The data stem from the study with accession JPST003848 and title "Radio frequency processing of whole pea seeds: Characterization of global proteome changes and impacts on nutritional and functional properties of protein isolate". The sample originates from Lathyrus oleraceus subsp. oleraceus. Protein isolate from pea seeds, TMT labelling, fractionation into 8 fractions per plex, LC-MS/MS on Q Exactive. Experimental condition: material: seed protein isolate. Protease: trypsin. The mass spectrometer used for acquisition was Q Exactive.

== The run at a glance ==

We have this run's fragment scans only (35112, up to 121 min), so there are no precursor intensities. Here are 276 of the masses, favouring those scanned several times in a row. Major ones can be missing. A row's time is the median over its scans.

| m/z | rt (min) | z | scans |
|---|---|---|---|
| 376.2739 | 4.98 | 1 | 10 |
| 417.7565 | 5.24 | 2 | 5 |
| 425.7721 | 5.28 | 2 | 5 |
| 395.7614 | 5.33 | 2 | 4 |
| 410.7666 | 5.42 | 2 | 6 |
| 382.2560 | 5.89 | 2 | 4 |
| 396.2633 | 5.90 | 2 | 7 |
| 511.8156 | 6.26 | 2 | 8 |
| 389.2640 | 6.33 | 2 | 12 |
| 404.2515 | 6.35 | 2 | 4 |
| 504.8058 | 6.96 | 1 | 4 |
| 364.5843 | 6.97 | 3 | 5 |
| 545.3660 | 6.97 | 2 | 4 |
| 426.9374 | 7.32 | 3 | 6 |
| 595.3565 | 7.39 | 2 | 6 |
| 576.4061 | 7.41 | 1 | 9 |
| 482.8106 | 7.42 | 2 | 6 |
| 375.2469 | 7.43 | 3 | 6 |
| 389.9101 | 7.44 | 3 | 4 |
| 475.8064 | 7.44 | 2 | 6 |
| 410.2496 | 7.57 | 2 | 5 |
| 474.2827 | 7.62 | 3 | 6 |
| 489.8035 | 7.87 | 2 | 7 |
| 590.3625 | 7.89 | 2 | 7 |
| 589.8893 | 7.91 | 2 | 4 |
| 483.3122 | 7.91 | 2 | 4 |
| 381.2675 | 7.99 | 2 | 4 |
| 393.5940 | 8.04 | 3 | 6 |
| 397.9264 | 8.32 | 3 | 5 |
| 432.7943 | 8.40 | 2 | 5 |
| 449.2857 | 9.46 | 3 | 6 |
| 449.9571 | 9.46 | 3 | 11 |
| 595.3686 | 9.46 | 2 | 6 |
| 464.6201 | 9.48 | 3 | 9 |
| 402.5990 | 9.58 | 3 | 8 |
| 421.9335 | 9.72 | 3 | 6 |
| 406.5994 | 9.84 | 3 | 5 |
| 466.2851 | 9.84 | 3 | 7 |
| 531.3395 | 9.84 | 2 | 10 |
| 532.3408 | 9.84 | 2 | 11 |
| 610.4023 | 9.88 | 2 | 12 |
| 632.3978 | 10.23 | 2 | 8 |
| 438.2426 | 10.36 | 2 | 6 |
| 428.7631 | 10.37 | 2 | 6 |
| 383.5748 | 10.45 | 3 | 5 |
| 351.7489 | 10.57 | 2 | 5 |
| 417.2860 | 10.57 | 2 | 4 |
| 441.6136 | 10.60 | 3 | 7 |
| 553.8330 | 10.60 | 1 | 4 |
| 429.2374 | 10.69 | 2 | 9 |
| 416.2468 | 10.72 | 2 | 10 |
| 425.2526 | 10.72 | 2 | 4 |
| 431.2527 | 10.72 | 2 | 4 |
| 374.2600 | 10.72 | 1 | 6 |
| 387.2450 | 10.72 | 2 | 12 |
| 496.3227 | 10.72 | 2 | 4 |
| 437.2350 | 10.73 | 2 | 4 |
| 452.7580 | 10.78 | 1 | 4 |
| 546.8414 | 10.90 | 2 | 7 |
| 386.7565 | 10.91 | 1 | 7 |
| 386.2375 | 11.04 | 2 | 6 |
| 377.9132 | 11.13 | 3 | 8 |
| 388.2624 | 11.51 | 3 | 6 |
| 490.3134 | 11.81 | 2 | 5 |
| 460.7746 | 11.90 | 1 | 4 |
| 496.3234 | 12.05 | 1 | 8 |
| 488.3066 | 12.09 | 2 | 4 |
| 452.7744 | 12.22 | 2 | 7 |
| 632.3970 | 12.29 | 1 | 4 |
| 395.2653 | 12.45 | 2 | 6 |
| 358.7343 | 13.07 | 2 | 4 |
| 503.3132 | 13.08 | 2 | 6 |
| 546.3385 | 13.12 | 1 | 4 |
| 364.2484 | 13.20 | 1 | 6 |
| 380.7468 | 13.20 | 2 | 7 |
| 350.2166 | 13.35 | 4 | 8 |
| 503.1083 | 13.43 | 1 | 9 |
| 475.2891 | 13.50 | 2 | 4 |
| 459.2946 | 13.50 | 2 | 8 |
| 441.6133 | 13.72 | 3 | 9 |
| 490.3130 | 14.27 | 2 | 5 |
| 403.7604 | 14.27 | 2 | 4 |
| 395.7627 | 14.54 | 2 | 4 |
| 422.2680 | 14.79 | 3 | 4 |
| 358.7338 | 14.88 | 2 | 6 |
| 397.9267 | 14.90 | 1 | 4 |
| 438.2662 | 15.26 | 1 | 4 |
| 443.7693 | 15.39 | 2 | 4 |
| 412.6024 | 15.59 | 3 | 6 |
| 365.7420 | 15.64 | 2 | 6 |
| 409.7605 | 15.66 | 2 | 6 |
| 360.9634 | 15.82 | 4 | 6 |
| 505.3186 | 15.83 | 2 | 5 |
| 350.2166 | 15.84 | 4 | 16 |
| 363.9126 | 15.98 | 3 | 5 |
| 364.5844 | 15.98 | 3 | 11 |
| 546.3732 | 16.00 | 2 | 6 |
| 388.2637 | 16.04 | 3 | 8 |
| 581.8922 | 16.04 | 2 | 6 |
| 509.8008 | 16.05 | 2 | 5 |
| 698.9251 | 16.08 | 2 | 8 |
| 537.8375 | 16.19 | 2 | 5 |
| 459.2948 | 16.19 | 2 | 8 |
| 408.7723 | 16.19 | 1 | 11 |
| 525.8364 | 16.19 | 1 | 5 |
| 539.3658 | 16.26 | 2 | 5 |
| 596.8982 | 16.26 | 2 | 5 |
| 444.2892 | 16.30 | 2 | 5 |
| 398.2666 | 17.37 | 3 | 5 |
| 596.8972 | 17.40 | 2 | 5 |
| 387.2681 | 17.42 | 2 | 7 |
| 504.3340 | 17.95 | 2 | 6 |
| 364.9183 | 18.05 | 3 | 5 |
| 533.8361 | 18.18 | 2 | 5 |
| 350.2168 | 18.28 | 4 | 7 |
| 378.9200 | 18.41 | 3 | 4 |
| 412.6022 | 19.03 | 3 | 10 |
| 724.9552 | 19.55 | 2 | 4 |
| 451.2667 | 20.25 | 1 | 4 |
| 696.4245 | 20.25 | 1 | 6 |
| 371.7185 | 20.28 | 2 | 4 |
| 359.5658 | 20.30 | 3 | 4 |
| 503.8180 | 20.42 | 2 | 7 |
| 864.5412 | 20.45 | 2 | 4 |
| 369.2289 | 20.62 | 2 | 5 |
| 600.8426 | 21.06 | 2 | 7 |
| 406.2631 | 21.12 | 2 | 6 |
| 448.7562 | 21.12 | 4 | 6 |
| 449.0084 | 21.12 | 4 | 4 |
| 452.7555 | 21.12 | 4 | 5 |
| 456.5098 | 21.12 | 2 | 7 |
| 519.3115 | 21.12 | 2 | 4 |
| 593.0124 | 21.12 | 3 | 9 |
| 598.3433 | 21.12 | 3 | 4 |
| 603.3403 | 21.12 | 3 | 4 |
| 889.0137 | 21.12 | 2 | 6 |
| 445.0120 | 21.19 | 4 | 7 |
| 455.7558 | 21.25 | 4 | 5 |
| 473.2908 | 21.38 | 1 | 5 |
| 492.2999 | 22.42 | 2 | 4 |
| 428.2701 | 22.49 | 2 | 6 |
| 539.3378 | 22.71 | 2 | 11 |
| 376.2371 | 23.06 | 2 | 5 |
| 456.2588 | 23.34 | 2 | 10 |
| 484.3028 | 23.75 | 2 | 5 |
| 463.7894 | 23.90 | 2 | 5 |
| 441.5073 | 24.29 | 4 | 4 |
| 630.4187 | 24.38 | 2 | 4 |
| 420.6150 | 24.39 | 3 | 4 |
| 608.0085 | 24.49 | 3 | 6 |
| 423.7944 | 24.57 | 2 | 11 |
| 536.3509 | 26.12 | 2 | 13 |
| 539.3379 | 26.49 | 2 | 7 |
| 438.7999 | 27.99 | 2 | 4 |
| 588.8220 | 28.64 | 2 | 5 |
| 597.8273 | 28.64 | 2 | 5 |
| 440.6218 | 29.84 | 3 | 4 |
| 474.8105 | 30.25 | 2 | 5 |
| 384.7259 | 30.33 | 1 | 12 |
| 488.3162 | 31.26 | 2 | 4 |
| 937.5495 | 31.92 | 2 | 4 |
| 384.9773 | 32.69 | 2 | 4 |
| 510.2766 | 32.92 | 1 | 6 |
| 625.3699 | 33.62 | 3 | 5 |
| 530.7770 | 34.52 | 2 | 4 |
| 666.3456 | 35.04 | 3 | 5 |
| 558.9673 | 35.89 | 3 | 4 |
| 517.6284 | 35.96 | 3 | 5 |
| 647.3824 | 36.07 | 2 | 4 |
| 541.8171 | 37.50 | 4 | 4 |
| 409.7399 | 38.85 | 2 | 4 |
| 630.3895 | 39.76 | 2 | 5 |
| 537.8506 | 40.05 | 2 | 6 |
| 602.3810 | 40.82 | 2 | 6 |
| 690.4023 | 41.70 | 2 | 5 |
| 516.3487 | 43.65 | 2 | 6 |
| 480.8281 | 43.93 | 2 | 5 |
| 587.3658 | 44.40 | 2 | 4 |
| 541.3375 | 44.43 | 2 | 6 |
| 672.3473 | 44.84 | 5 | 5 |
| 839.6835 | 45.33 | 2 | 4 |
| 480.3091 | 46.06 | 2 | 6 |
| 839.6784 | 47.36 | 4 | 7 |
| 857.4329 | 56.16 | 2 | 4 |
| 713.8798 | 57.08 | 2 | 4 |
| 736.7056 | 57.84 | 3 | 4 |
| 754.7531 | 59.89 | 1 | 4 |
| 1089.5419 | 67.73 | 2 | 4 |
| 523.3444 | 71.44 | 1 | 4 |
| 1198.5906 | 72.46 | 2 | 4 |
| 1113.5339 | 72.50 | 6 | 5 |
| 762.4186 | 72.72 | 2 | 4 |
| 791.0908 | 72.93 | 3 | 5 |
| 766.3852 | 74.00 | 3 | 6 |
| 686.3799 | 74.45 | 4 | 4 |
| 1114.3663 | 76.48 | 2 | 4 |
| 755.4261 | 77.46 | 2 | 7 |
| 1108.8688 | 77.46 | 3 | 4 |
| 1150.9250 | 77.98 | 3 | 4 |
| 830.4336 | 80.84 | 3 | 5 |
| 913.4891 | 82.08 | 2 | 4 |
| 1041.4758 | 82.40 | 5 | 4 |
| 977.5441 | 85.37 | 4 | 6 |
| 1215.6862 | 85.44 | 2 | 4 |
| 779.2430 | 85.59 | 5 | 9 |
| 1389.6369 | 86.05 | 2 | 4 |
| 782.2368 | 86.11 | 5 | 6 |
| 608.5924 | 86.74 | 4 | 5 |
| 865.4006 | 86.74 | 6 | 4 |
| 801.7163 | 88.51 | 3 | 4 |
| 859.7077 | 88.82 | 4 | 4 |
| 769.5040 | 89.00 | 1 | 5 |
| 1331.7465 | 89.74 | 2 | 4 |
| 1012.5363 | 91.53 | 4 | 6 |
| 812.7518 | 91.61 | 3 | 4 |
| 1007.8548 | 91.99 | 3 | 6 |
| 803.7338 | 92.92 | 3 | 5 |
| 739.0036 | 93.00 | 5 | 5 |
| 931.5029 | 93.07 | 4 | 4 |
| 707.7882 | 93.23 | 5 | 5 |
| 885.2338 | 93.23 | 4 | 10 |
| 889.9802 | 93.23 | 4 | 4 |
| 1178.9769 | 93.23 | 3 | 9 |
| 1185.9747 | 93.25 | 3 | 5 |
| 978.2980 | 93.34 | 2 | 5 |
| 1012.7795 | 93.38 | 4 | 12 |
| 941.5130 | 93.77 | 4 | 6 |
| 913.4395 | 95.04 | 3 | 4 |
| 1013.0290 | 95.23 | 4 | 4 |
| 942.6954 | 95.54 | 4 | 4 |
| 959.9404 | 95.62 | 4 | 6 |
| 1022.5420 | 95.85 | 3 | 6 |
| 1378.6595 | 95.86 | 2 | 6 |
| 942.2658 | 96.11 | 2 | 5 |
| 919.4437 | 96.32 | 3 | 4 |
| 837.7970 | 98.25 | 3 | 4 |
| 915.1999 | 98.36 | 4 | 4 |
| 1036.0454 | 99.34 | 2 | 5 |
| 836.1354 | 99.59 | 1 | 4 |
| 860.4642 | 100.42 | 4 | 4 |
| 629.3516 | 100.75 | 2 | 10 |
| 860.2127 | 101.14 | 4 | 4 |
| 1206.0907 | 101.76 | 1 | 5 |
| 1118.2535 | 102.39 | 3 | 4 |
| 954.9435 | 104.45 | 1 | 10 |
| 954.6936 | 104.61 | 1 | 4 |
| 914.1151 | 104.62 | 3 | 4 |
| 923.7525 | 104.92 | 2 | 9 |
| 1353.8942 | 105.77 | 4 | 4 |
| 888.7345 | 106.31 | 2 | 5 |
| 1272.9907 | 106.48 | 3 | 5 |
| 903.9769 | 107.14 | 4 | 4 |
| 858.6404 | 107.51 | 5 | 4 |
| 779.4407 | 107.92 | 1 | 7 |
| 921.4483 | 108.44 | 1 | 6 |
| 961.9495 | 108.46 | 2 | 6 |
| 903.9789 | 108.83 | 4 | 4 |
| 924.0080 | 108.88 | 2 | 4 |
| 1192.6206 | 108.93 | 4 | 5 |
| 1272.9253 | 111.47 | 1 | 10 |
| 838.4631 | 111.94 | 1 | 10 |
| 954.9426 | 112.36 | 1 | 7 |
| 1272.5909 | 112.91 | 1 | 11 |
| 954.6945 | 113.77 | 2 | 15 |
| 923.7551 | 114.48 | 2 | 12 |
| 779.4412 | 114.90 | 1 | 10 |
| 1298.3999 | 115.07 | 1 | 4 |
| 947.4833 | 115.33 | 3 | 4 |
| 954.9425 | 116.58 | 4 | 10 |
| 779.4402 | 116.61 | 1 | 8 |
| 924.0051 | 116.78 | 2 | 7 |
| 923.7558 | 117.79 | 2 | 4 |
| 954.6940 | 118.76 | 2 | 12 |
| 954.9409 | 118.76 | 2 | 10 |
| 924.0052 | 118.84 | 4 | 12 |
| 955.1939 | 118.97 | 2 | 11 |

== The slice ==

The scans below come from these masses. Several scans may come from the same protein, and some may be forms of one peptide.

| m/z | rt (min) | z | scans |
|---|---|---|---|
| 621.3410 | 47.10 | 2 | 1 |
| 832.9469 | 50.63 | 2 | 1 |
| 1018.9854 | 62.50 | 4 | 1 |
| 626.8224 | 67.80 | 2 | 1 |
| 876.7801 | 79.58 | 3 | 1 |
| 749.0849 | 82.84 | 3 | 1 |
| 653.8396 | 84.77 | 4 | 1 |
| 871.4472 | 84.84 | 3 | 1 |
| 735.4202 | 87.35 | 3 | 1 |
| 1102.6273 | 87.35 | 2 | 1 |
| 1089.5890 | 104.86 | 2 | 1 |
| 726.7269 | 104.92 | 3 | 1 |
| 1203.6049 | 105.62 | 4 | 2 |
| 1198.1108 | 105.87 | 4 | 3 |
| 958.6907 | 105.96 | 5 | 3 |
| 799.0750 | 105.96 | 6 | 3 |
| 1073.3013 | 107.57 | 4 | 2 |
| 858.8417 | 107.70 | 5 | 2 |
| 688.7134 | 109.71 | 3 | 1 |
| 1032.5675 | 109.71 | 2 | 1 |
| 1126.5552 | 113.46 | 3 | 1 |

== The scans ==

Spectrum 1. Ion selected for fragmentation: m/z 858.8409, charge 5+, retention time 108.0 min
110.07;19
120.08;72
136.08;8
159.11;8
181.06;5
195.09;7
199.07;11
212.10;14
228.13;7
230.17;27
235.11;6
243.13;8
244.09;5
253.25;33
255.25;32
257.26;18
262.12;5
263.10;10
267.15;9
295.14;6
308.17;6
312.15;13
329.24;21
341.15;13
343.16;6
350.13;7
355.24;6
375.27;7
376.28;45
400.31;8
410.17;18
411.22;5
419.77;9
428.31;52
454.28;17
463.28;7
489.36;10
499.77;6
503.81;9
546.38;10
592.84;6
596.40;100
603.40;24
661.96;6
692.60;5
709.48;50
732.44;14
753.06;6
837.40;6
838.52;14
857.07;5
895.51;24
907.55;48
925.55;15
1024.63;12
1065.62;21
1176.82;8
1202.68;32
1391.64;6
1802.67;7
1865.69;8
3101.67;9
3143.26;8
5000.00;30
Identified fragments: b4 at 596.40; imm(F) at 120.08; b2 at 428.31; b5 at 709.48; b7-H2O at 907.55; y1 at 376.28; y9 at 1202.68; intact tag at 230.17; y6 at 895.51; y4 at 603.40; b1 at 329.24; y8 at 1065.62; imm(H) at 110.07; internal FFD at 410.17; b7 at 925.55; y5 at 732.44; b6 at 838.52; internal PN at 212.10; internal PNE at 341.15; b8 at 1024.63; internal FD at 263.10; y3 at 546.38; y2 at 489.36; internal FF-CO at 267.15; a2 at 400.31; internal LE at 243.13; imm(Y) at 136.08; internal HG at 195.09; internal FDS at 350.13; internal LN at 228.13; internal DLN at 343.16; internal HGL at 308.17; internal SF at 235.11; y9-H2O²⁺ at 592.84; internal FF at 295.14; internal NF at 262.12; internal NE at 244.09; internal PALE at 411.22
Candidates: {"[TMT6plex]-VVPALESVFFDLNFTPNEFDSFDEVHGLYEGGIK[TMT6plex]": "90%"}

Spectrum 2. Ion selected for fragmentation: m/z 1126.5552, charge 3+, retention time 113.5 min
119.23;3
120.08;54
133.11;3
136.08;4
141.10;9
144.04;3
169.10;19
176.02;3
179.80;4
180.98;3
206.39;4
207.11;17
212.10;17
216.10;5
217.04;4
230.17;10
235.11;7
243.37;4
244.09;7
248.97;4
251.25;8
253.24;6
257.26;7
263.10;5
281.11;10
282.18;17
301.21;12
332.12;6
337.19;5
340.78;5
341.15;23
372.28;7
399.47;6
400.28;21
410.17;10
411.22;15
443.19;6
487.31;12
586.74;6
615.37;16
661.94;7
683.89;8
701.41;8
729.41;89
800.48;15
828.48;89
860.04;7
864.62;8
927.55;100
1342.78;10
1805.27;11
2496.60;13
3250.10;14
Identified fragments: b7 at 927.55; b6 at 828.48; b5 at 729.41; imm(F) at 120.08; internal PNE at 341.15; b2 at 400.28; internal PA at 169.10; internal PN at 212.10; internal PAL at 282.18; internal SF-CO at 207.11; b4 at 615.37; internal PALE at 411.22; a6 at 800.48; b3 at 487.31; b1 at 301.21; internal FFD at 410.17; intact tag at 230.17; y2 at 281.11; internal PA-CO at 141.10; a5 at 701.41; internal NE at 244.09; internal SF at 235.11; a2 at 372.28; internal SQ at 216.10; y2-H2O at 263.10
Candidates: {"[TMT6plex]-AVSQNVVPALESVFFDLNFTPNEFDSFD": "90%"}

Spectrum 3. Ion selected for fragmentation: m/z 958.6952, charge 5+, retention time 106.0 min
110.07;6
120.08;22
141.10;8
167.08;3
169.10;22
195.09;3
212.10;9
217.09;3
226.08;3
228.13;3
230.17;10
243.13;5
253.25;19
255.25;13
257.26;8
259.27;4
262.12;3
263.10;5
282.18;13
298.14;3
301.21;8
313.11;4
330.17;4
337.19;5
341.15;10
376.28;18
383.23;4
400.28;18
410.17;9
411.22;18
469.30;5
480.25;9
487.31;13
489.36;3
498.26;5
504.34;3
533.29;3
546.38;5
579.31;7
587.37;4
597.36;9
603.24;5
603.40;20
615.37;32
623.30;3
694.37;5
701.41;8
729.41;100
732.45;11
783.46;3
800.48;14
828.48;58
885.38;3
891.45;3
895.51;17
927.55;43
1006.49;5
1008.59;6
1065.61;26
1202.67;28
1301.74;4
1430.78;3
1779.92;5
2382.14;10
Compared with scan 1, this peptide measures about 499.27 Da heavier. Recurring here: that scan's y1, y2, y3, y4, y5, y6, y8 and y9.
Identified fragments: b5 at 729.41; b6 at 828.48; b7 at 927.55; b4 at 615.37; y9 at 1202.67; y8 at 1065.61; imm(F) at 120.08; internal PA at 169.10; y4 at 603.40; internal PALE at 411.22; b2 at 400.28; y1 at 376.28; y6 at 895.51; a6 at 800.48; internal PAL at 282.18; b3 at 487.31; y5 at 732.45; y19 at 2382.14; intact tag at 230.17; internal PNE at 341.15; b4-H2O at 597.36; internal FFD at 410.17; internal PN at 212.10; b1 at 301.21; internal PA-CO at 141.10; a5 at 701.41; imm(H) at 110.07; y7 at 1008.59; y3 at 546.38; internal PNEFD at 603.24; internal PALES at 498.26; b3-H2O at 469.30; internal FD at 263.10; internal LE at 243.13; y14 at 1779.92; internal LES at 330.17; a4 at 587.37; y10 at 1301.74; internal HG at 195.09; y2 at 489.36; y11 at 1430.78; internal LN at 228.13; internal NF at 262.12
Candidates: {"[TMT6plex]-AVSQNVVPALESVFFDLNFTPNEFDSFDEVHGLYEGGIK[TMT6plex]": "90%"}

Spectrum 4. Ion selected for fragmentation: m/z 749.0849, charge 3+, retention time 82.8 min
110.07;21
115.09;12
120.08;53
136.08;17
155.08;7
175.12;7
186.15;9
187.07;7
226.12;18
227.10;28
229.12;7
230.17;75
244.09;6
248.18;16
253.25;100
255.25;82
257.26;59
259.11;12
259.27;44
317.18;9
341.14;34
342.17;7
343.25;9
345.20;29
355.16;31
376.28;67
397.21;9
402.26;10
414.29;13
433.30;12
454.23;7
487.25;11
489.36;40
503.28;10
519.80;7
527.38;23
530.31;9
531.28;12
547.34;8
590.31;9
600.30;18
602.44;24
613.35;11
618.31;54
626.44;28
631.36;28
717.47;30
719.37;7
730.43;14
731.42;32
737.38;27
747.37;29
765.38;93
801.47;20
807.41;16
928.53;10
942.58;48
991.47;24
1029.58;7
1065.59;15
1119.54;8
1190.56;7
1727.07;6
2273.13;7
Identified fragments: b4 at 765.38; intact tag at 230.17; y1 at 376.28; b3 at 618.31; imm(F) at 120.08; y6 at 942.58; y2 at 489.36; internal PQD at 341.14; internal PEQ at 355.16; y4 at 717.47; b1 at 345.20; b4-H2O at 747.37; a4 at 737.38; y3 at 602.44; b6 at 991.47; b3-H2O at 600.30; b2 at 531.28; a2 at 503.28; a3 at 590.31; b7 at 1119.54; internal LPQD at 454.23; b8 at 1190.56
Candidates: {"[TMT6plex]-DWSFPEQALPQDLLK[TMT6plex]": "99%"}

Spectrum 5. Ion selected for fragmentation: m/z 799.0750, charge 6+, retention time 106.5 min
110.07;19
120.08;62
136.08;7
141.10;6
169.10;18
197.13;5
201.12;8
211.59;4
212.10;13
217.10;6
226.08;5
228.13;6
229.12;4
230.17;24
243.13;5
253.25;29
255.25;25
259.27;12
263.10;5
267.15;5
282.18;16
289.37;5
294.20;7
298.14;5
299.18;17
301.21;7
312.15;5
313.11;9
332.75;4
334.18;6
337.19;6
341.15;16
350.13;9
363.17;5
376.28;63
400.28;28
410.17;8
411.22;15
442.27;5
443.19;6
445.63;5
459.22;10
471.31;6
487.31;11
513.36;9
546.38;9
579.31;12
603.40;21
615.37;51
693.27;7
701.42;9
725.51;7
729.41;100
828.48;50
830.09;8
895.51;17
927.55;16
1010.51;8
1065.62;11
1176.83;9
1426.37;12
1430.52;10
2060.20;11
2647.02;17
The same neutral mass as scan 3, at another charge. Recurring here: scan 3's b5, b6, b7, y1, y3, y4, y6 and y8.
Identified fragments: b5 at 729.41; y1 at 376.28; imm(F) at 120.08; b4 at 615.37; b6 at 828.48; b2 at 400.28; intact tag at 230.17; y4 at 603.40; imm(H) at 110.07; internal PA at 169.10; y6 at 895.51; b7 at 927.55; internal PNE at 341.15; internal PAL at 282.18; internal PALE at 411.22; internal PN at 212.10; b3 at 487.31; y8 at 1065.62; internal FDS at 350.13; a5 at 701.42; y3 at 546.38; internal DL-CO at 201.12; internal FFD at 410.17; b1 at 301.21; imm(Y) at 136.08; internal SVF at 334.18; internal LN at 228.13; internal PA-CO at 141.10; internal NFT at 363.17; internal FD at 263.10; internal LE at 243.13; internal VP at 197.13; internal DL at 229.12
Candidates: {"[TMT6plex]-AVSQNVVPALESVFFDLNFTPNEFDSFDEVHGLYEGGIK[TMT6plex]": "90%"}

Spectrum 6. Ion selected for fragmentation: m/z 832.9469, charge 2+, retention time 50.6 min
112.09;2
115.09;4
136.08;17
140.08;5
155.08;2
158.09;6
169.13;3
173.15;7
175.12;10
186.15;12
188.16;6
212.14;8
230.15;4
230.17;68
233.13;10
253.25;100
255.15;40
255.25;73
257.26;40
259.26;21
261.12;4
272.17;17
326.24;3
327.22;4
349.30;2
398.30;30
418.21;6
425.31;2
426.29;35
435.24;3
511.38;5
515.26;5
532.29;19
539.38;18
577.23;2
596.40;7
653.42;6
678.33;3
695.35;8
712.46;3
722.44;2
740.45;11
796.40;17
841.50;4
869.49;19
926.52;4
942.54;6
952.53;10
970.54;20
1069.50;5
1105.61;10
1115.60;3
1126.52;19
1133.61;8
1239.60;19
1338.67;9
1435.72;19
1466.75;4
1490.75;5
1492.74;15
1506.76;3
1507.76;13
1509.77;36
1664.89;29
Identified fragments: intact tag at 230.17; y2-NH3 at 255.15; b2 at 426.29; a2 at 398.30; parent at 1664.89; b8 at 970.54; b7 at 869.49; y4 at 532.29; y11 at 1239.60; y10 at 1126.52; b3 at 539.38; y6 at 796.40; imm(Y) at 136.08; y2 at 272.17; b6 at 740.45; b8-H2O at 952.53; internal YP-CO at 233.13; a9 at 1105.61; y1 at 175.12; y12 at 1338.67; y5 at 695.35; b9 at 1133.61; b4 at 596.40; b5 at 653.42; y3-NH3 at 418.21; a8 at 942.54; y1-NH3 at 158.09; y4-NH3 at 515.26; y9 at 1069.50; a3 at 511.38; internal YP at 261.12; a7 at 841.50; b1 at 327.22; a6 at 712.46; y5-NH3 at 678.33; b9-H2O at 1115.60; y3 at 435.24; imm(R-NH3) at 112.09; b6-H2O at 722.44
Candidates: {"[TMT6plex]-PVLGGSETYPYPR": "99%"}

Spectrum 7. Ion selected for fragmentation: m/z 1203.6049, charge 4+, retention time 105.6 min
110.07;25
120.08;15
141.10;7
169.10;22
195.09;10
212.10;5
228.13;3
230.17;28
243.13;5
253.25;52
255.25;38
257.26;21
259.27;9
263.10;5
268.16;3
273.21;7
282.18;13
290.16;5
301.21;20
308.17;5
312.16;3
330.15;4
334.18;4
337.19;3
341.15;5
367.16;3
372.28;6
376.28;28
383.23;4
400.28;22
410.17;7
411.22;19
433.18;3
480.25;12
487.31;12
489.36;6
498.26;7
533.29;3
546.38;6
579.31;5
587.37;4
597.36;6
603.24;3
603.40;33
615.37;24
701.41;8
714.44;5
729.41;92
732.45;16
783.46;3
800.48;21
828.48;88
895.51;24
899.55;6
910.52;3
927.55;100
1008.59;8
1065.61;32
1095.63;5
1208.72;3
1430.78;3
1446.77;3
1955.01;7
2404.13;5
Compared with scan 3, the neutral mass is about 21.95 Da heavier. Recurring here: scan 3's y2, y3, y4, y5, y6, y7, y8 and y11.
Identified fragments: b7 at 927.55; b5 at 729.41; b6 at 828.48; y4 at 603.40; y8 at 1065.61; intact tag at 230.17; y1 at 376.28; imm(H) at 110.07; b4 at 615.37; y6 at 895.51; b2 at 400.28; internal PA at 169.10; a6 at 800.48; b1 at 301.21; y5 at 732.45; imm(F) at 120.08; internal PAL at 282.18; b3 at 487.31; internal HG at 195.09; y7 at 1008.59; a5 at 701.41; internal PA-CO at 141.10; b16 at 1955.01; internal FFD at 410.17; a1 at 273.21; y3 at 546.38; a2 at 372.28; a7 at 899.55; b4-H2O at 597.36; y2 at 489.36; internal PN at 212.10; internal PNE at 341.15; internal HGL at 308.17; b9 at 1095.63; internal FD at 263.10; y5-H2O at 714.44; a4 at 587.37; internal SVF at 334.18; b10 at 1208.72; b7-NH3 at 910.52; y11 at 1430.78; internal LN at 228.13; internal PNEFD at 603.24; b12 at 1446.77
Candidates: {"[TMT6plex]-AVSQNVVPALESVFFDLNFTPNEFDSFDEVHGLYEGGIK[TMT6plex] with a sodium ion in place of a proton (+21.982 Da) (unlocalised)": "90%"}

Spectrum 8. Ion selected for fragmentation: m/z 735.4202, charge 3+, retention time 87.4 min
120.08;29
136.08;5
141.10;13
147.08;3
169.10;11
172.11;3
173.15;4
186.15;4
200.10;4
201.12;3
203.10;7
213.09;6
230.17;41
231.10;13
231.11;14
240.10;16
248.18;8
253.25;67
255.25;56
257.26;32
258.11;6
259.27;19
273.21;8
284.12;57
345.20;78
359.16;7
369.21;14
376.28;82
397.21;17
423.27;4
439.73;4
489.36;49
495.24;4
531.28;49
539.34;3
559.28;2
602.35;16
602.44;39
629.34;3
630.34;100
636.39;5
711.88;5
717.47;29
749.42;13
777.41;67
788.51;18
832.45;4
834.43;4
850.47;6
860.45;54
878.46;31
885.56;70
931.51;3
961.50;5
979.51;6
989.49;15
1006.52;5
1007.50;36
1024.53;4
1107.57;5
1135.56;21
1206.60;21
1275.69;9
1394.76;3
Identified fragments: no assignments
Candidates: no peptide assigned

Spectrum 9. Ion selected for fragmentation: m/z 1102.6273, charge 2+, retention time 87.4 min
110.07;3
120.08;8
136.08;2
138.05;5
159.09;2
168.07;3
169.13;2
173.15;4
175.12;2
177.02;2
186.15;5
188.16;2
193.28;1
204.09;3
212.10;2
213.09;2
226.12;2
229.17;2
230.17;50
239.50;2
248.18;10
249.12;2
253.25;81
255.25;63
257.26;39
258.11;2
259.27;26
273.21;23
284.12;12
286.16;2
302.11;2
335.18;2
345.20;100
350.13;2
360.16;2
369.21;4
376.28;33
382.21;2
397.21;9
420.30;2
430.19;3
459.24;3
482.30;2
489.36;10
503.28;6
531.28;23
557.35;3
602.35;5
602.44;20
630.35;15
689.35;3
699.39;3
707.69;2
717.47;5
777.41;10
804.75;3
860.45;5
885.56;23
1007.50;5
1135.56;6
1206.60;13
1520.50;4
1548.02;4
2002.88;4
Identified fragments: no assignments
Candidates: no reliable match

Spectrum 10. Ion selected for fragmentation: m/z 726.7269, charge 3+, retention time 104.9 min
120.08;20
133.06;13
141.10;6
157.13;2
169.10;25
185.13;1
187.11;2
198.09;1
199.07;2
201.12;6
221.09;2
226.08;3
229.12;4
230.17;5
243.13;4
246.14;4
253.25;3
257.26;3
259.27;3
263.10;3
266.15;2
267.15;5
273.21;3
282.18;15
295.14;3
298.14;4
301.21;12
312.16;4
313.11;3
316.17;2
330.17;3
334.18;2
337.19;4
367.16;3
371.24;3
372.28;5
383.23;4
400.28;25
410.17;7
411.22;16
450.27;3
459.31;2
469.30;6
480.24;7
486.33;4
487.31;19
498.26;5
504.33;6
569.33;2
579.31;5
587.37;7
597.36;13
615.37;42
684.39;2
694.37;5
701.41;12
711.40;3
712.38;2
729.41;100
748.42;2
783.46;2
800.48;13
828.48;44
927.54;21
Compared with scan 2, this peptide measures about 1199.48 Da lighter. Recurring here: that scan's b1, b2, b3, b4, b5, b6 and b7.
Identified fragments: b5 at 729.41; b6 at 828.48; b4 at 615.37; internal PA at 169.10; b2 at 400.28; b7 at 927.54; imm(F) at 120.08; b3 at 487.31; internal PALE at 411.22; internal PAL at 282.18; b4-H2O at 597.36; a6 at 800.48; y1 at 133.06; b1 at 301.21; a5 at 701.41; internal FFD at 410.17; a4 at 587.37; internal PA-CO at 141.10; b3-H2O at 469.30; internal PALES at 498.26; a2 at 372.28; intact tag at 230.17; internal FF-CO at 267.15; y2 at 246.14; y2-NH3 at 229.12; internal LE at 243.13; internal LES-H2O at 312.16; a1 at 273.21; b5-H2O at 711.40; internal FD at 263.10; internal FF at 295.14; internal LES at 330.17; b5-NH3 at 712.38; internal SVF at 334.18; internal VS at 187.11; internal SVF-H2O at 316.17; internal AL-CO at 157.13; a3 at 459.31; internal AL at 185.13
Candidates: {"[TMT6plex]-AVSQNVVPALESVFFDLN": "99%"}

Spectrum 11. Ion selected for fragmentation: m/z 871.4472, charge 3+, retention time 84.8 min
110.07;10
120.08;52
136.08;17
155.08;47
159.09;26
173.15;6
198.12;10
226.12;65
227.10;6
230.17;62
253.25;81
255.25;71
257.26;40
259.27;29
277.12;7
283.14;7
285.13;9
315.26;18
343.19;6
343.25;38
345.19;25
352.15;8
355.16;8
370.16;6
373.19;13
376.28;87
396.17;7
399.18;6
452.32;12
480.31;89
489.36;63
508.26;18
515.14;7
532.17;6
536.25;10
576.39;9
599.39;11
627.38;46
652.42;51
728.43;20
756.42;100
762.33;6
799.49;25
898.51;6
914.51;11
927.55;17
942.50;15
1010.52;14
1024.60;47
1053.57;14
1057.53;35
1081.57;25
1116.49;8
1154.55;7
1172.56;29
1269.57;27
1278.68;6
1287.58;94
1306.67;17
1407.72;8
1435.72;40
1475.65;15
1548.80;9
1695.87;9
Identified fragments: b4 at 756.42; b8 at 1287.58; b2 at 480.31; y1 at 376.28; internal PGA at 226.12; y2 at 489.36; intact tag at 230.17; imm(F) at 120.08; y3 at 652.42; y7 at 1024.60; internal PG at 155.08; b3 at 627.38; b1 at 343.25; b6 at 1057.53; b7 at 1172.56; b8-H2O at 1269.57; imm(W) at 159.09; y4 at 799.49; a4 at 728.43; a1 at 315.26; y6 at 927.55; imm(Y) at 136.08; parent²⁺ at 1306.67; b5 at 942.50; b10 at 1475.65; internal PGAF at 373.19; a2 at 452.32; a3 at 599.39; a5 at 914.51; internal PGAFY at 536.25; imm(H) at 110.07; internal HF at 285.13; b7-H2O at 1154.55; internal FE at 277.12; internal WDDD at 532.17
Candidates: {"[TMT6plex]-IHFEWDDDMGIPGAFYIK[TMT6plex]": "99%"}

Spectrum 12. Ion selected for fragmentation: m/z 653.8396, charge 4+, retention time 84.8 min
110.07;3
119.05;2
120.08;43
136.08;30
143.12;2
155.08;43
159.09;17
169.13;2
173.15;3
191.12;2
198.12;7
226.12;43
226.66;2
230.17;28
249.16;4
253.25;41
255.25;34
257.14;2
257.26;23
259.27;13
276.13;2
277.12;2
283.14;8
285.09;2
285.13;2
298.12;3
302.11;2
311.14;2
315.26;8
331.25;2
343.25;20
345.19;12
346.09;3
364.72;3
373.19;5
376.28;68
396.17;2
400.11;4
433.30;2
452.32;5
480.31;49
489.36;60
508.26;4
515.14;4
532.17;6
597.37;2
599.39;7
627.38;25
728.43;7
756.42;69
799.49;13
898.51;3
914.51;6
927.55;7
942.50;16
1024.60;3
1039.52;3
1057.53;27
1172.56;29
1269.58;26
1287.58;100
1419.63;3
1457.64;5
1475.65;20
The same neutral mass as scan 11, in a different charge state and at about the same time. The peaks in common include scan 11's b7, b8, b10, y1, y2, y4, y6 and y7.
Identified fragments: b8 at 1287.58; b4 at 756.42; y1 at 376.28; y2 at 489.36; b2 at 480.31; internal PGA at 226.12; imm(F) at 120.08; internal PG at 155.08; imm(Y) at 136.08; b7 at 1172.56; intact tag at 230.17; b6 at 1057.53; b8-H2O at 1269.58; b3 at 627.38; b10 at 1475.65; b1 at 343.25; imm(W) at 159.09; b5 at 942.50; y4 at 799.49; internal FY-CO at 283.14; a1 at 315.26; a3 at 599.39; a4 at 728.43; y6 at 927.55; a5 at 914.51; internal WDDD at 532.17; a2 at 452.32; internal PGAF at 373.19; b10-H2O at 1457.64; b6-H2O at 1039.52; imm(H) at 110.07; y7 at 1024.60; internal DDD at 346.09; internal HF at 285.13; internal FE at 277.12; internal GAF at 276.13; internal FY at 311.14; internal WD at 302.11; internal HF-CO at 257.14
Candidates: {"[TMT6plex]-IHFEWDDDMGIPGAFYIK[TMT6plex]": "99%"}

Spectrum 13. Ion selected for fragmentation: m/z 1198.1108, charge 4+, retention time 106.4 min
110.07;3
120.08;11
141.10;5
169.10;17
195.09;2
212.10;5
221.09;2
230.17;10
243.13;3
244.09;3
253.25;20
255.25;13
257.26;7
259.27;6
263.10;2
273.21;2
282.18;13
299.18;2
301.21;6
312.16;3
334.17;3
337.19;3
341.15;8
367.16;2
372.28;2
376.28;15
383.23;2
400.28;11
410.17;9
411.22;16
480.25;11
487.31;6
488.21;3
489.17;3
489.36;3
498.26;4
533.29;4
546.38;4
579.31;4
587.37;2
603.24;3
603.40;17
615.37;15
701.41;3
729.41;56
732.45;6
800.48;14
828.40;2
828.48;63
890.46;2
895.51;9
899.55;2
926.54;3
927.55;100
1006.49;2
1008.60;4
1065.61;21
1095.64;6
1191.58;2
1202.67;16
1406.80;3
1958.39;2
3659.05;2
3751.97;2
Same neutral mass as scan 5, in a different charge state and at about the same time. Shared peaks include scan 5's b5, b6, b7, y1, y3, y4, y6 and y8.
Identified fragments: b7 at 927.55; b6 at 828.48; b5 at 729.41; y8 at 1065.61; y4 at 603.40; internal PA at 169.10; y9 at 1202.67; internal PALE at 411.22; y1 at 376.28; b4 at 615.37; a6 at 800.48; internal PAL at 282.18; imm(F) at 120.08; b2 at 400.28; intact tag at 230.17; y6 at 895.51; internal FFD at 410.17; internal PNE at 341.15; y5 at 732.45; b3 at 487.31; b9 at 1095.64; b1 at 301.21; internal PN at 212.10; internal PA-CO at 141.10; internal PALES at 498.26; y3 at 546.38; y7 at 1008.60; internal SVF at 334.17; internal PNEFD at 603.24; imm(H) at 110.07; a5 at 701.41; y2 at 489.36; internal LE at 243.13; internal NE at 244.09; internal PNEF at 488.21; internal FD at 263.10; internal HG at 195.09; a4 at 587.37; y14²⁺ at 890.46; y19²⁺ at 1191.58; a7 at 899.55; a1 at 273.21; y20³⁺ at 828.40; a2 at 372.28
Candidates: {"[TMT6plex]-AVSQNVVPALESVFFDLNFTPNEFDSFDEVHGLYEGGIK[TMT6plex]": "99%"}

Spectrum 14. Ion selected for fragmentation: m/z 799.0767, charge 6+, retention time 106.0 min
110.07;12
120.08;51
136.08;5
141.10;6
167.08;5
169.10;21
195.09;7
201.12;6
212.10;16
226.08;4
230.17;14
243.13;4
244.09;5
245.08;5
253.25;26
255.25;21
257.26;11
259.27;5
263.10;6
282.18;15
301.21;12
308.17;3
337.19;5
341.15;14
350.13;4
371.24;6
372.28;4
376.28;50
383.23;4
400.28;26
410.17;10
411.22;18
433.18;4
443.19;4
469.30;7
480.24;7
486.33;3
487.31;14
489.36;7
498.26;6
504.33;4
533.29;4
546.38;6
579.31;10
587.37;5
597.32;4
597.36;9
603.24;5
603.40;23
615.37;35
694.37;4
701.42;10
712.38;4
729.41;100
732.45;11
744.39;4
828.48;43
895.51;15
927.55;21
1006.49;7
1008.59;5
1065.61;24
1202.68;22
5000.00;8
The same neutral mass as scan 13, in a different charge state and at about the same time. Shared peaks include that scan's y2, y3, y4, y5, y6, y7, y8 and y9.
Identified fragments: b5 at 729.41; imm(F) at 120.08; y1 at 376.28; b6 at 828.48; b4 at 615.37; b2 at 400.28; y8 at 1065.61; y4 at 603.40; y9 at 1202.68; b7 at 927.55; internal PA at 169.10; internal PALE at 411.22; internal PN at 212.10; y6 at 895.51; internal PAL at 282.18; intact tag at 230.17; internal PNE at 341.15; b3 at 487.31; imm(H) at 110.07; b1 at 301.21; y5 at 732.45; internal FFD at 410.17; a5 at 701.42; b4-H2O at 597.36; y2 at 489.36; internal HG at 195.09; b3-H2O at 469.30; y3 at 546.38; internal PA-CO at 141.10; internal FD at 263.10; internal PALES at 498.26; imm(Y) at 136.08; y7 at 1008.59; a4 at 587.37; internal PNEFD at 603.24; internal NE at 244.09; internal FDS at 350.13; b5-NH3 at 712.38; internal LE at 243.13; internal NE-H2O at 226.08; internal PALESV at 597.32; a2 at 372.28
Candidates: {"[TMT6plex]-AVSQNVVPALESVFFDLNFTPNEFDSFDEVHGLYEGGIK[TMT6plex]": "90%"}

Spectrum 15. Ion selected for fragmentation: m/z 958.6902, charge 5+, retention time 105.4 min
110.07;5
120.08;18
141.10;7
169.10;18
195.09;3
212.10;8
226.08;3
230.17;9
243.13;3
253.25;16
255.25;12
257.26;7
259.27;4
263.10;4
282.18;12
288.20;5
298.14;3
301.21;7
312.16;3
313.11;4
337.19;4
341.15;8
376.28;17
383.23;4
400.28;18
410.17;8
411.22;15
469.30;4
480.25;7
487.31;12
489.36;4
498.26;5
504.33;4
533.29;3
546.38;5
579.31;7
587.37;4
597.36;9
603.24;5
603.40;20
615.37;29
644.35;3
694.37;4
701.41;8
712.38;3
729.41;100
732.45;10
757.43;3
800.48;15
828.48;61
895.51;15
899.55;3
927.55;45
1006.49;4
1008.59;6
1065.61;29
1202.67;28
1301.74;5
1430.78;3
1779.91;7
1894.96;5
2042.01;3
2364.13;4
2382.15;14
Same neutral mass as scan 13, at another charge. The peaks in common include scan 13's y2, y3, y4, y5, y6, y7, y8 and y9.
Identified fragments: b5 at 729.41; b6 at 828.48; b7 at 927.55; b4 at 615.37; y8 at 1065.61; y9 at 1202.67; y4 at 603.40; imm(F) at 120.08; internal PA at 169.10; b2 at 400.28; y1 at 376.28; y6 at 895.51; internal PALE at 411.22; a6 at 800.48; y19 at 2382.15; b3 at 487.31; internal PAL at 282.18; y5 at 732.45; intact tag at 230.17; b4-H2O at 597.36; internal PNE at 341.15; a5 at 701.41; internal PN at 212.10; internal FFD at 410.17; b1 at 301.21; internal PA-CO at 141.10; y14 at 1779.91; y7 at 1008.59; internal PNEFD at 603.24; y10 at 1301.74; imm(H) at 110.07; y3 at 546.38; internal PALES at 498.26; internal FD at 263.10; y2 at 489.36; b3-H2O at 469.30; y19-H2O at 2364.13; a4 at 587.37; y11 at 1430.78; internal LE at 243.13; a7 at 899.55; internal HG at 195.09; y16 at 2042.01; b5-NH3 at 712.38
Candidates: {"[TMT6plex]-AVSQNVVPALESVFFDLNFTPNEFDSFDEVHGLYEGGIK[TMT6plex]": "99%"}

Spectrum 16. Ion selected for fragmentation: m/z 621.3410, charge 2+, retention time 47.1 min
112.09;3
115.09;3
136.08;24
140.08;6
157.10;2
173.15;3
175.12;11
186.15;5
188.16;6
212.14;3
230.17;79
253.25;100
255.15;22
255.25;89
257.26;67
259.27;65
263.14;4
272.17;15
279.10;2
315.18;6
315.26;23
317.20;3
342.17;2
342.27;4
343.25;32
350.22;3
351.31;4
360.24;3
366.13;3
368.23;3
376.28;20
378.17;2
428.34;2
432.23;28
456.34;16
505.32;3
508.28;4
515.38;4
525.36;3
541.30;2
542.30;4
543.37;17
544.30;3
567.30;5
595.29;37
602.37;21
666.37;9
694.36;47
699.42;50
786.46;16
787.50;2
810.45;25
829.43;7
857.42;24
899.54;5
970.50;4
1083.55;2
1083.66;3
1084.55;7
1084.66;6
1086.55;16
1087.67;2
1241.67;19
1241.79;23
Identified fragments: intact tag at 230.17; b4 at 694.36; b3 at 595.29; b2 at 432.23; y6 at 810.45; imm(Y) at 136.08; b5 at 857.42; y2-NH3 at 255.15; parent at 1241.67; y2 at 272.17; y1 at 175.12; a4 at 666.37; a5 at 829.43; a3 at 567.30; b6 at 970.50; y3-NH3 at 368.23; imm(R-NH3) at 112.09; b1 at 317.20; internal DYV at 378.17
Candidates: {"[TMT6plex]-SDYVYLPR": "99%"}

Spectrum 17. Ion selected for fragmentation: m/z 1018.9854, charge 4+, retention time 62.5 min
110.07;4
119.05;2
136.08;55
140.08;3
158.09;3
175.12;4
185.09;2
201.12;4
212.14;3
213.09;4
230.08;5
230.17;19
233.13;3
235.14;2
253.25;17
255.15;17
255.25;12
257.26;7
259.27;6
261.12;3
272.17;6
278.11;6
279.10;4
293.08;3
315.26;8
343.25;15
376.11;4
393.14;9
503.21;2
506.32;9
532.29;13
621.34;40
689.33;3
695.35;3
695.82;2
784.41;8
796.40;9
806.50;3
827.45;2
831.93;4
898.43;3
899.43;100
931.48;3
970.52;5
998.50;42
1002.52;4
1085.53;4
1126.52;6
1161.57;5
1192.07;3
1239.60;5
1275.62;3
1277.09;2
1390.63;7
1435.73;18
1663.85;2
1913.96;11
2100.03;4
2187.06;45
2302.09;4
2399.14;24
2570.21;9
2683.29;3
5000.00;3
Relative to scan 6, the neutral mass is about 2408.03 Da heavier. The peaks in common include scan 6's y1, y2, y4, y5, y6, y10 and y11.
Identified fragments: b5 at 899.43; imm(Y) at 136.08; y20 at 2187.06; b6 at 998.50; b3 at 621.34; y22 at 2399.14; intact tag at 230.17; y13 at 1435.73; y2-NH3 at 255.15; b1 at 343.25; y4 at 532.29; y17 at 1913.96; internal YND at 393.14; b2 at 506.32; y24 at 2570.21; y6 at 796.40; a1 at 315.26; b4 at 784.41; b9 at 1390.63; y10 at 1126.52; y2 at 272.17; internal YN at 278.11; b7 at 1161.57; internal ND at 230.08; y11 at 1239.60; y20-NH3²⁺ at 1085.53; y21 at 2302.09; y15²⁺ at 831.93; internal YD at 279.10; imm(H) at 110.07; internal PD at 213.09; y1 at 175.12; y19 at 2100.03; y5 at 695.35; internal YP-CO at 233.13; y25 at 2683.29; internal YP at 261.12; b8 at 1275.62; y1-NH3 at 158.09; internal PD-CO at 185.09; y24-NH3²⁺ at 1277.09
Candidates: {"[TMT6plex]-IYDYDVYNDLGNPDSGENHARPVLGGSETYPYPR": "99%"}

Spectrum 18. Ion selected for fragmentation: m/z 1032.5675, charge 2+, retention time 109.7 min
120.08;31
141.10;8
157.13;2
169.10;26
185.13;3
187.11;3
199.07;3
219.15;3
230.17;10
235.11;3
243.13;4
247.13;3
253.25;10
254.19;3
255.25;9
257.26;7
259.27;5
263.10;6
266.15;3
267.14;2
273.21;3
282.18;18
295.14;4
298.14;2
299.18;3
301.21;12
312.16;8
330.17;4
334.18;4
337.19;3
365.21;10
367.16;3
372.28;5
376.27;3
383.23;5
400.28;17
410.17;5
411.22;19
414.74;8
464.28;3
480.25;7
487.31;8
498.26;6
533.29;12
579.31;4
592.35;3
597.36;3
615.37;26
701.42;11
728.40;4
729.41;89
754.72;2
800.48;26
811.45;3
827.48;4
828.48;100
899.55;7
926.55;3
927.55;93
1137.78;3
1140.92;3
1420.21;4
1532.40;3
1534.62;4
Compared with scan 10, the neutral mass is about 114.04 Da lighter. Shared peaks include that scan's b1, b2, b3, b4, b5, b6 and b7.
Identified fragments: b6 at 828.48; b7 at 927.55; b5 at 729.41; imm(F) at 120.08; internal PA at 169.10; b4 at 615.37; a6 at 800.48; internal PALE at 411.22; internal PAL at 282.18; b2 at 400.28; b1 at 301.21; a5 at 701.42; intact tag at 230.17; internal LES-H2O at 312.16; b3 at 487.31; internal PA-CO at 141.10; a7 at 899.55; internal PALES at 498.26; internal FD at 263.10; internal FFD at 410.17; a2 at 372.28; internal LES at 330.17; internal LE at 243.13; internal SVF at 334.18; internal FF at 295.14; internal FD-CO at 235.11; b6-NH3 at 811.45; y2 at 247.13; b4-H2O at 597.36; a1 at 273.21; internal AL at 185.13; internal VS at 187.11; internal AL-CO at 157.13
Candidates: {"[TMT6plex]-AVSQNVVPALESVFFDL": "99%"}

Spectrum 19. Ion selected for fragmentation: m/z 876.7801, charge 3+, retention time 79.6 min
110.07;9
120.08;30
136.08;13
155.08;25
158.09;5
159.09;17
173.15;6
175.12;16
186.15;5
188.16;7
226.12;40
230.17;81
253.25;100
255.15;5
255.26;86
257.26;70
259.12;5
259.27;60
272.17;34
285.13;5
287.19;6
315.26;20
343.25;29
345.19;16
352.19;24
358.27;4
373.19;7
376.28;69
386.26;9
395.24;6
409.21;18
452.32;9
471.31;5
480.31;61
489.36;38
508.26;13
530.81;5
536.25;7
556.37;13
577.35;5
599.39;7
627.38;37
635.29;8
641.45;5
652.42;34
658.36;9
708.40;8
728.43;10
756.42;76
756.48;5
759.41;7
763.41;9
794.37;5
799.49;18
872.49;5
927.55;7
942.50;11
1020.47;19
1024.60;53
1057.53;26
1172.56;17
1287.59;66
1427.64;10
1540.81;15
Compared with scan 12, the neutral mass is about 15.99 Da heavier. Recurring here: that scan's b6, b7, b8, y1, y2, y4, y6 and y7.
Identified fragments: intact tag at 230.17; b4 at 756.42; y1 at 376.28; b8 at 1287.59; b2 at 480.31; y7 at 1024.60; internal PGA at 226.12; y2 at 489.36; b3 at 627.38; y3 at 652.42; imm(F) at 120.08; b1 at 343.25; b6 at 1057.53; internal PG at 155.08; a1 at 315.26; y4 at 799.49; b7 at 1172.56; imm(W) at 159.09; imm(Y) at 136.08; b5 at 942.50; a4 at 728.43; b10-CH4SO at 1427.64; imm(H) at 110.07; a2 at 452.32; b8-H2O²⁺ at 635.29; a3 at 599.39; internal PGAFY at 536.25; y6 at 927.55; internal PGAF at 373.19; internal HF at 285.13; y1-H2O at 358.27
Candidates: {"[TMT6plex]-IHFEWDDDM[Oxidation]GIPGAFYIK[TMT6plex]": "99%"}

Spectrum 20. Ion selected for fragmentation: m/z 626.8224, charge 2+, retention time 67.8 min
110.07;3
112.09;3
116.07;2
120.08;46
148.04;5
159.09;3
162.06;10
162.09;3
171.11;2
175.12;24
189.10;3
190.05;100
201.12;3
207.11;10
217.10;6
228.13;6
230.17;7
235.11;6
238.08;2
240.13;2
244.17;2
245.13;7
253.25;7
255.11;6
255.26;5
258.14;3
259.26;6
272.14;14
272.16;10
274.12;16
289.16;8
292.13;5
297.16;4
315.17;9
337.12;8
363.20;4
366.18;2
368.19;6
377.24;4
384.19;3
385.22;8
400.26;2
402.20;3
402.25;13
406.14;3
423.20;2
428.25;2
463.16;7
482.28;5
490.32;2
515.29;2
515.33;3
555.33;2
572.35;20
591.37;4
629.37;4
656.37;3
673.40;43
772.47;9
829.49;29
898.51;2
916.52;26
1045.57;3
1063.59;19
Identified fragments: b1 at 190.05; imm(F) at 120.08; y6 at 673.40; y8 at 829.49; y9 at 916.52; y1 at 175.12; y5 at 572.35; y10 at 1063.59; internal FSG-H2O at 274.12; y2-NH3 at 272.14; y3 at 402.25; a1 at 162.06; internal FS-CO at 207.11; internal TGI at 272.16; internal GVTG at 315.17; y7 at 772.47; y3-NH3 at 385.22; y2 at 289.16; b2 at 337.12; b4-H2O at 463.16; internal FS at 235.11; internal FS-H2O at 217.10; internal LN at 228.13; internal FSG at 292.13; y6-NH3 at 656.37; y4 at 515.33; y10-H2O at 1045.57; internal GVT at 258.14; internal VT at 201.12; imm(R-NH3) at 112.09; b3-H2O at 406.14; y9-H2O at 898.51; internal GVT-H2O at 240.13; y5-NH3 at 555.33; internal GI at 171.11
Candidates: {"[Acetyl]-M[Oxidation]FSGVTGILNR": "99%"}

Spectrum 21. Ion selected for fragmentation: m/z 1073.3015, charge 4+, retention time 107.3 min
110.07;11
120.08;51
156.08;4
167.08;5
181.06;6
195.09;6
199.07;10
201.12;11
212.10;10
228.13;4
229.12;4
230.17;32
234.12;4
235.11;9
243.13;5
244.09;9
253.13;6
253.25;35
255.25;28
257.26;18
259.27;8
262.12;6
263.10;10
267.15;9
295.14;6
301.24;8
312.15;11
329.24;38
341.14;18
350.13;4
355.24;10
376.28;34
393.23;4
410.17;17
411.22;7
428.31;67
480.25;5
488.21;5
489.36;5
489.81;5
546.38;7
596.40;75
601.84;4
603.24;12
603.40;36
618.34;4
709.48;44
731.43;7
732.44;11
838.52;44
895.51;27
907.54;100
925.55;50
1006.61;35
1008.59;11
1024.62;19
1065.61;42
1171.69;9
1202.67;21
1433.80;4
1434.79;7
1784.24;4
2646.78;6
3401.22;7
The same neutral mass as scan 1, in a different charge state. The peaks in common include scan 1's y1, y2, y3, y4, y5, y6, y8 and y9.
Identified fragments: b7-H2O at 907.54; b4 at 596.40; b2 at 428.31; imm(F) at 120.08; b7 at 925.55; b5 at 709.48; b6 at 838.52; y8 at 1065.61; b1 at 329.24; y4 at 603.40; b8-H2O at 1006.61; y1 at 376.28; intact tag at 230.17; y6 at 895.51; y9 at 1202.67; b8 at 1024.62; internal PNE at 341.14; internal FFD at 410.17; internal PNEFD at 603.24; imm(H) at 110.07; internal DL-CO at 201.12; y7 at 1008.59; y5 at 732.44; internal PN at 212.10; internal FD at 263.10; b9 at 1171.69; internal NE at 244.09; internal FF-CO at 267.15; a1 at 301.24; internal PALE at 411.22; y3 at 546.38; internal NF at 262.12; internal FF at 295.14; y2 at 489.36; internal PNEF at 488.21; internal LE at 243.13; internal NF-CO at 234.12; internal FDS at 350.13; b11 at 1433.80; internal LN at 228.13; y9²⁺ at 601.84; internal DL at 229.12
Candidates: {"[TMT6plex]-VVPALESVFFDLNFTPNEFDSFDEVHGLYEGGIK[TMT6plex]": "99%"}

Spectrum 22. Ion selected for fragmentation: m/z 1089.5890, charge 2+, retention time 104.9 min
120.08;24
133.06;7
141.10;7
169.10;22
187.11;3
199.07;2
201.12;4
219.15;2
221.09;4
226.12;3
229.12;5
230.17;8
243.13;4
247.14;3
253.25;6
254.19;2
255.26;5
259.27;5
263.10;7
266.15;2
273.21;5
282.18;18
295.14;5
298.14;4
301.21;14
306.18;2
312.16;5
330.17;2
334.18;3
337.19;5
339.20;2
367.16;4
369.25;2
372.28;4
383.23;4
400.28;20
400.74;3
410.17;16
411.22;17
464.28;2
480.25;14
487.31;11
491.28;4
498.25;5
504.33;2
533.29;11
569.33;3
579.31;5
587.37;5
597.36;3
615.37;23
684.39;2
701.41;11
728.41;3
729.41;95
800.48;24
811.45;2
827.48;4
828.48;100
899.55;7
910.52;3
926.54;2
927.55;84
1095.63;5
The same neutral mass as scan 10, at another charge and at about the same time. Shared peaks include that scan's b1, b2, b3, b4, b5, b6, b7 and y1.
Identified fragments: b6 at 828.48; b5 at 729.41; b7 at 927.55; imm(F) at 120.08; a6 at 800.48; b4 at 615.37; internal PA at 169.10; b2 at 400.28; internal PAL at 282.18; internal PALE at 411.22; internal FFD at 410.17; b1 at 301.21; a5 at 701.41; b3 at 487.31; intact tag at 230.17; internal PA-CO at 141.10; a7 at 899.55; internal FD at 263.10; y1 at 133.06; internal PALES at 498.25; b9 at 1095.63; internal FF at 295.14; a4 at 587.37; y2-NH3 at 229.12; internal LES-H2O at 312.16; a1 at 273.21; internal LE at 243.13; a2 at 372.28; b4-H2O at 597.36; b7-NH3 at 910.52; internal SVF at 334.18; internal VF at 247.14; internal VS at 187.11; internal VF-CO at 219.15; b6-NH3 at 811.45; internal LES at 330.17
Candidates: {"[TMT6plex]-AVSQNVVPALESVFFDLN": "99%"}

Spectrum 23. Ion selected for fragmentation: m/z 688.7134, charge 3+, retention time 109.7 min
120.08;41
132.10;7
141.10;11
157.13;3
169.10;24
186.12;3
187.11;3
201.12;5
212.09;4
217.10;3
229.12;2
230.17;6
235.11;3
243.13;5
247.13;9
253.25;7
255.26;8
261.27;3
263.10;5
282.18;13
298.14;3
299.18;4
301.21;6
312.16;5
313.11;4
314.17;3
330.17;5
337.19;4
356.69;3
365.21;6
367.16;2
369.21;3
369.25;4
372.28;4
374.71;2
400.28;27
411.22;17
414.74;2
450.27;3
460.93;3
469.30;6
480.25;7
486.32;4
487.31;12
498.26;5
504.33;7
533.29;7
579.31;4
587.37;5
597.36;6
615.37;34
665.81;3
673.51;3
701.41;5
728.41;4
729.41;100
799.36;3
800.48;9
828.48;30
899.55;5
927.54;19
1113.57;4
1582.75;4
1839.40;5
Same neutral mass as scan 18, in a different charge state and at about the same time. Recurring here: scan 18's b1, b2, b3, b4, b5, b6, b7 and y2.
Identified fragments: b5 at 729.41; imm(F) at 120.08; b4 at 615.37; b6 at 828.48; b2 at 400.28; internal PA at 169.10; b7 at 927.54; internal PALE at 411.22; internal PAL at 282.18; b3 at 487.31; internal PA-CO at 141.10; a6 at 800.48; y2 at 247.13; y1 at 132.10; b1 at 301.21; intact tag at 230.17; b4-H2O at 597.36; b3-H2O at 469.30; internal LE at 243.13; internal PALES at 498.26; internal LES at 330.17; a4 at 587.37; internal LES-H2O at 312.16; internal FD at 263.10; a7 at 899.55; a5 at 701.41; a2 at 372.28; internal VS at 187.11; internal ALE at 314.17; internal FD-CO at 235.11; y2-H2O at 229.12
Candidates: {"[TMT6plex]-AVSQNVVPALESVFFDL": "99%"}

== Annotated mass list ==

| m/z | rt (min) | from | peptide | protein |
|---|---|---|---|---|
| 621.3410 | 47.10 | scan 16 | [TMT6plex]-SDYVYLPR | LOX1.3 |
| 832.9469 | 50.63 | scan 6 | [TMT6plex]-PVLGGSETYPYPR | LOX1.3 |
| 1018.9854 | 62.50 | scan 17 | [TMT6plex]-IYDYDVYNDLGNPDSGENHARPVLGGSETYPYPR | LOX1.3 |
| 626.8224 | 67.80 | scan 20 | [Acetyl]-M[Oxidation]FSGVTGILNR | LOX1.3 |
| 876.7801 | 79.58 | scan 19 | [TMT6plex]-IHFEWDDDM[Oxidation]GIPGAFYIK[TMT6plex] | LOX1.3 |
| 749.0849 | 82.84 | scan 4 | [TMT6plex]-DWSFPEQALPQDLLK[TMT6plex] | a variant or close relative of LOX1.3 |
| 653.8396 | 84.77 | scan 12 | [TMT6plex]-IHFEWDDDMGIPGAFYIK[TMT6plex] | LOX1.3 |
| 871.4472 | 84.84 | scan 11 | [TMT6plex]-IHFEWDDDMGIPGAFYIK[TMT6plex] | LOX1.3 |
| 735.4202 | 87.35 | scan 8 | unlabelled | - |
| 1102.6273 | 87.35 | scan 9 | unlabelled | - |
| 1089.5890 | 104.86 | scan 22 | [TMT6plex]-AVSQNVVPALESVFFDLN | LOX1.3 |
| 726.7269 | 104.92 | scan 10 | [TMT6plex]-AVSQNVVPALESVFFDLN | LOX1.3 |
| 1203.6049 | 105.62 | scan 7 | [TMT6plex]-AVSQNVVPALESVFFDLNFTPNEFDSFDEVHGLYEGGIK[TMT6plex], carrying a sodium ion in place of a proton (+21.982 Da) at an undetermined site | LOX1.3 |
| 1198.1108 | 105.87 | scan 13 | [TMT6plex]-AVSQNVVPALESVFFDLNFTPNEFDSFDEVHGLYEGGIK[TMT6plex] | LOX1.3 |
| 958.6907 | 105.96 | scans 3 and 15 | [TMT6plex]-AVSQNVVPALESVFFDLNFTPNEFDSFDEVHGLYEGGIK[TMT6plex] | LOX1.3 |
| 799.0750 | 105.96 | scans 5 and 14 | [TMT6plex]-AVSQNVVPALESVFFDLNFTPNEFDSFDEVHGLYEGGIK[TMT6plex] | LOX1.3 |
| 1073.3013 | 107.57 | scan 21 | [TMT6plex]-VVPALESVFFDLNFTPNEFDSFDEVHGLYEGGIK[TMT6plex] | LOX1.3 |
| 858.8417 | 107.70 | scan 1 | [TMT6plex]-VVPALESVFFDLNFTPNEFDSFDEVHGLYEGGIK[TMT6plex] | LOX1.3 |
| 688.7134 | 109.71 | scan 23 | [TMT6plex]-AVSQNVVPALESVFFDL | LOX1.3 |
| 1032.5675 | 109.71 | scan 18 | [TMT6plex]-AVSQNVVPALESVFFDL | LOX1.3 |
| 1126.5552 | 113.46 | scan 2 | [TMT6plex]-AVSQNVVPALESVFFDLNFTPNEFDSFD | LOX1.3 |

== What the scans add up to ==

- Scans 1, 2, 3, 4, 5, 6, 7, 10, 11, 12, 13, 14, 15, 16, 17, 18, 19, 20, 21, 22 and 23: 11 peptides of Seed linoleate 9S-lipoxygenase-3 (LOX1.3, P09918) or of its close relatives.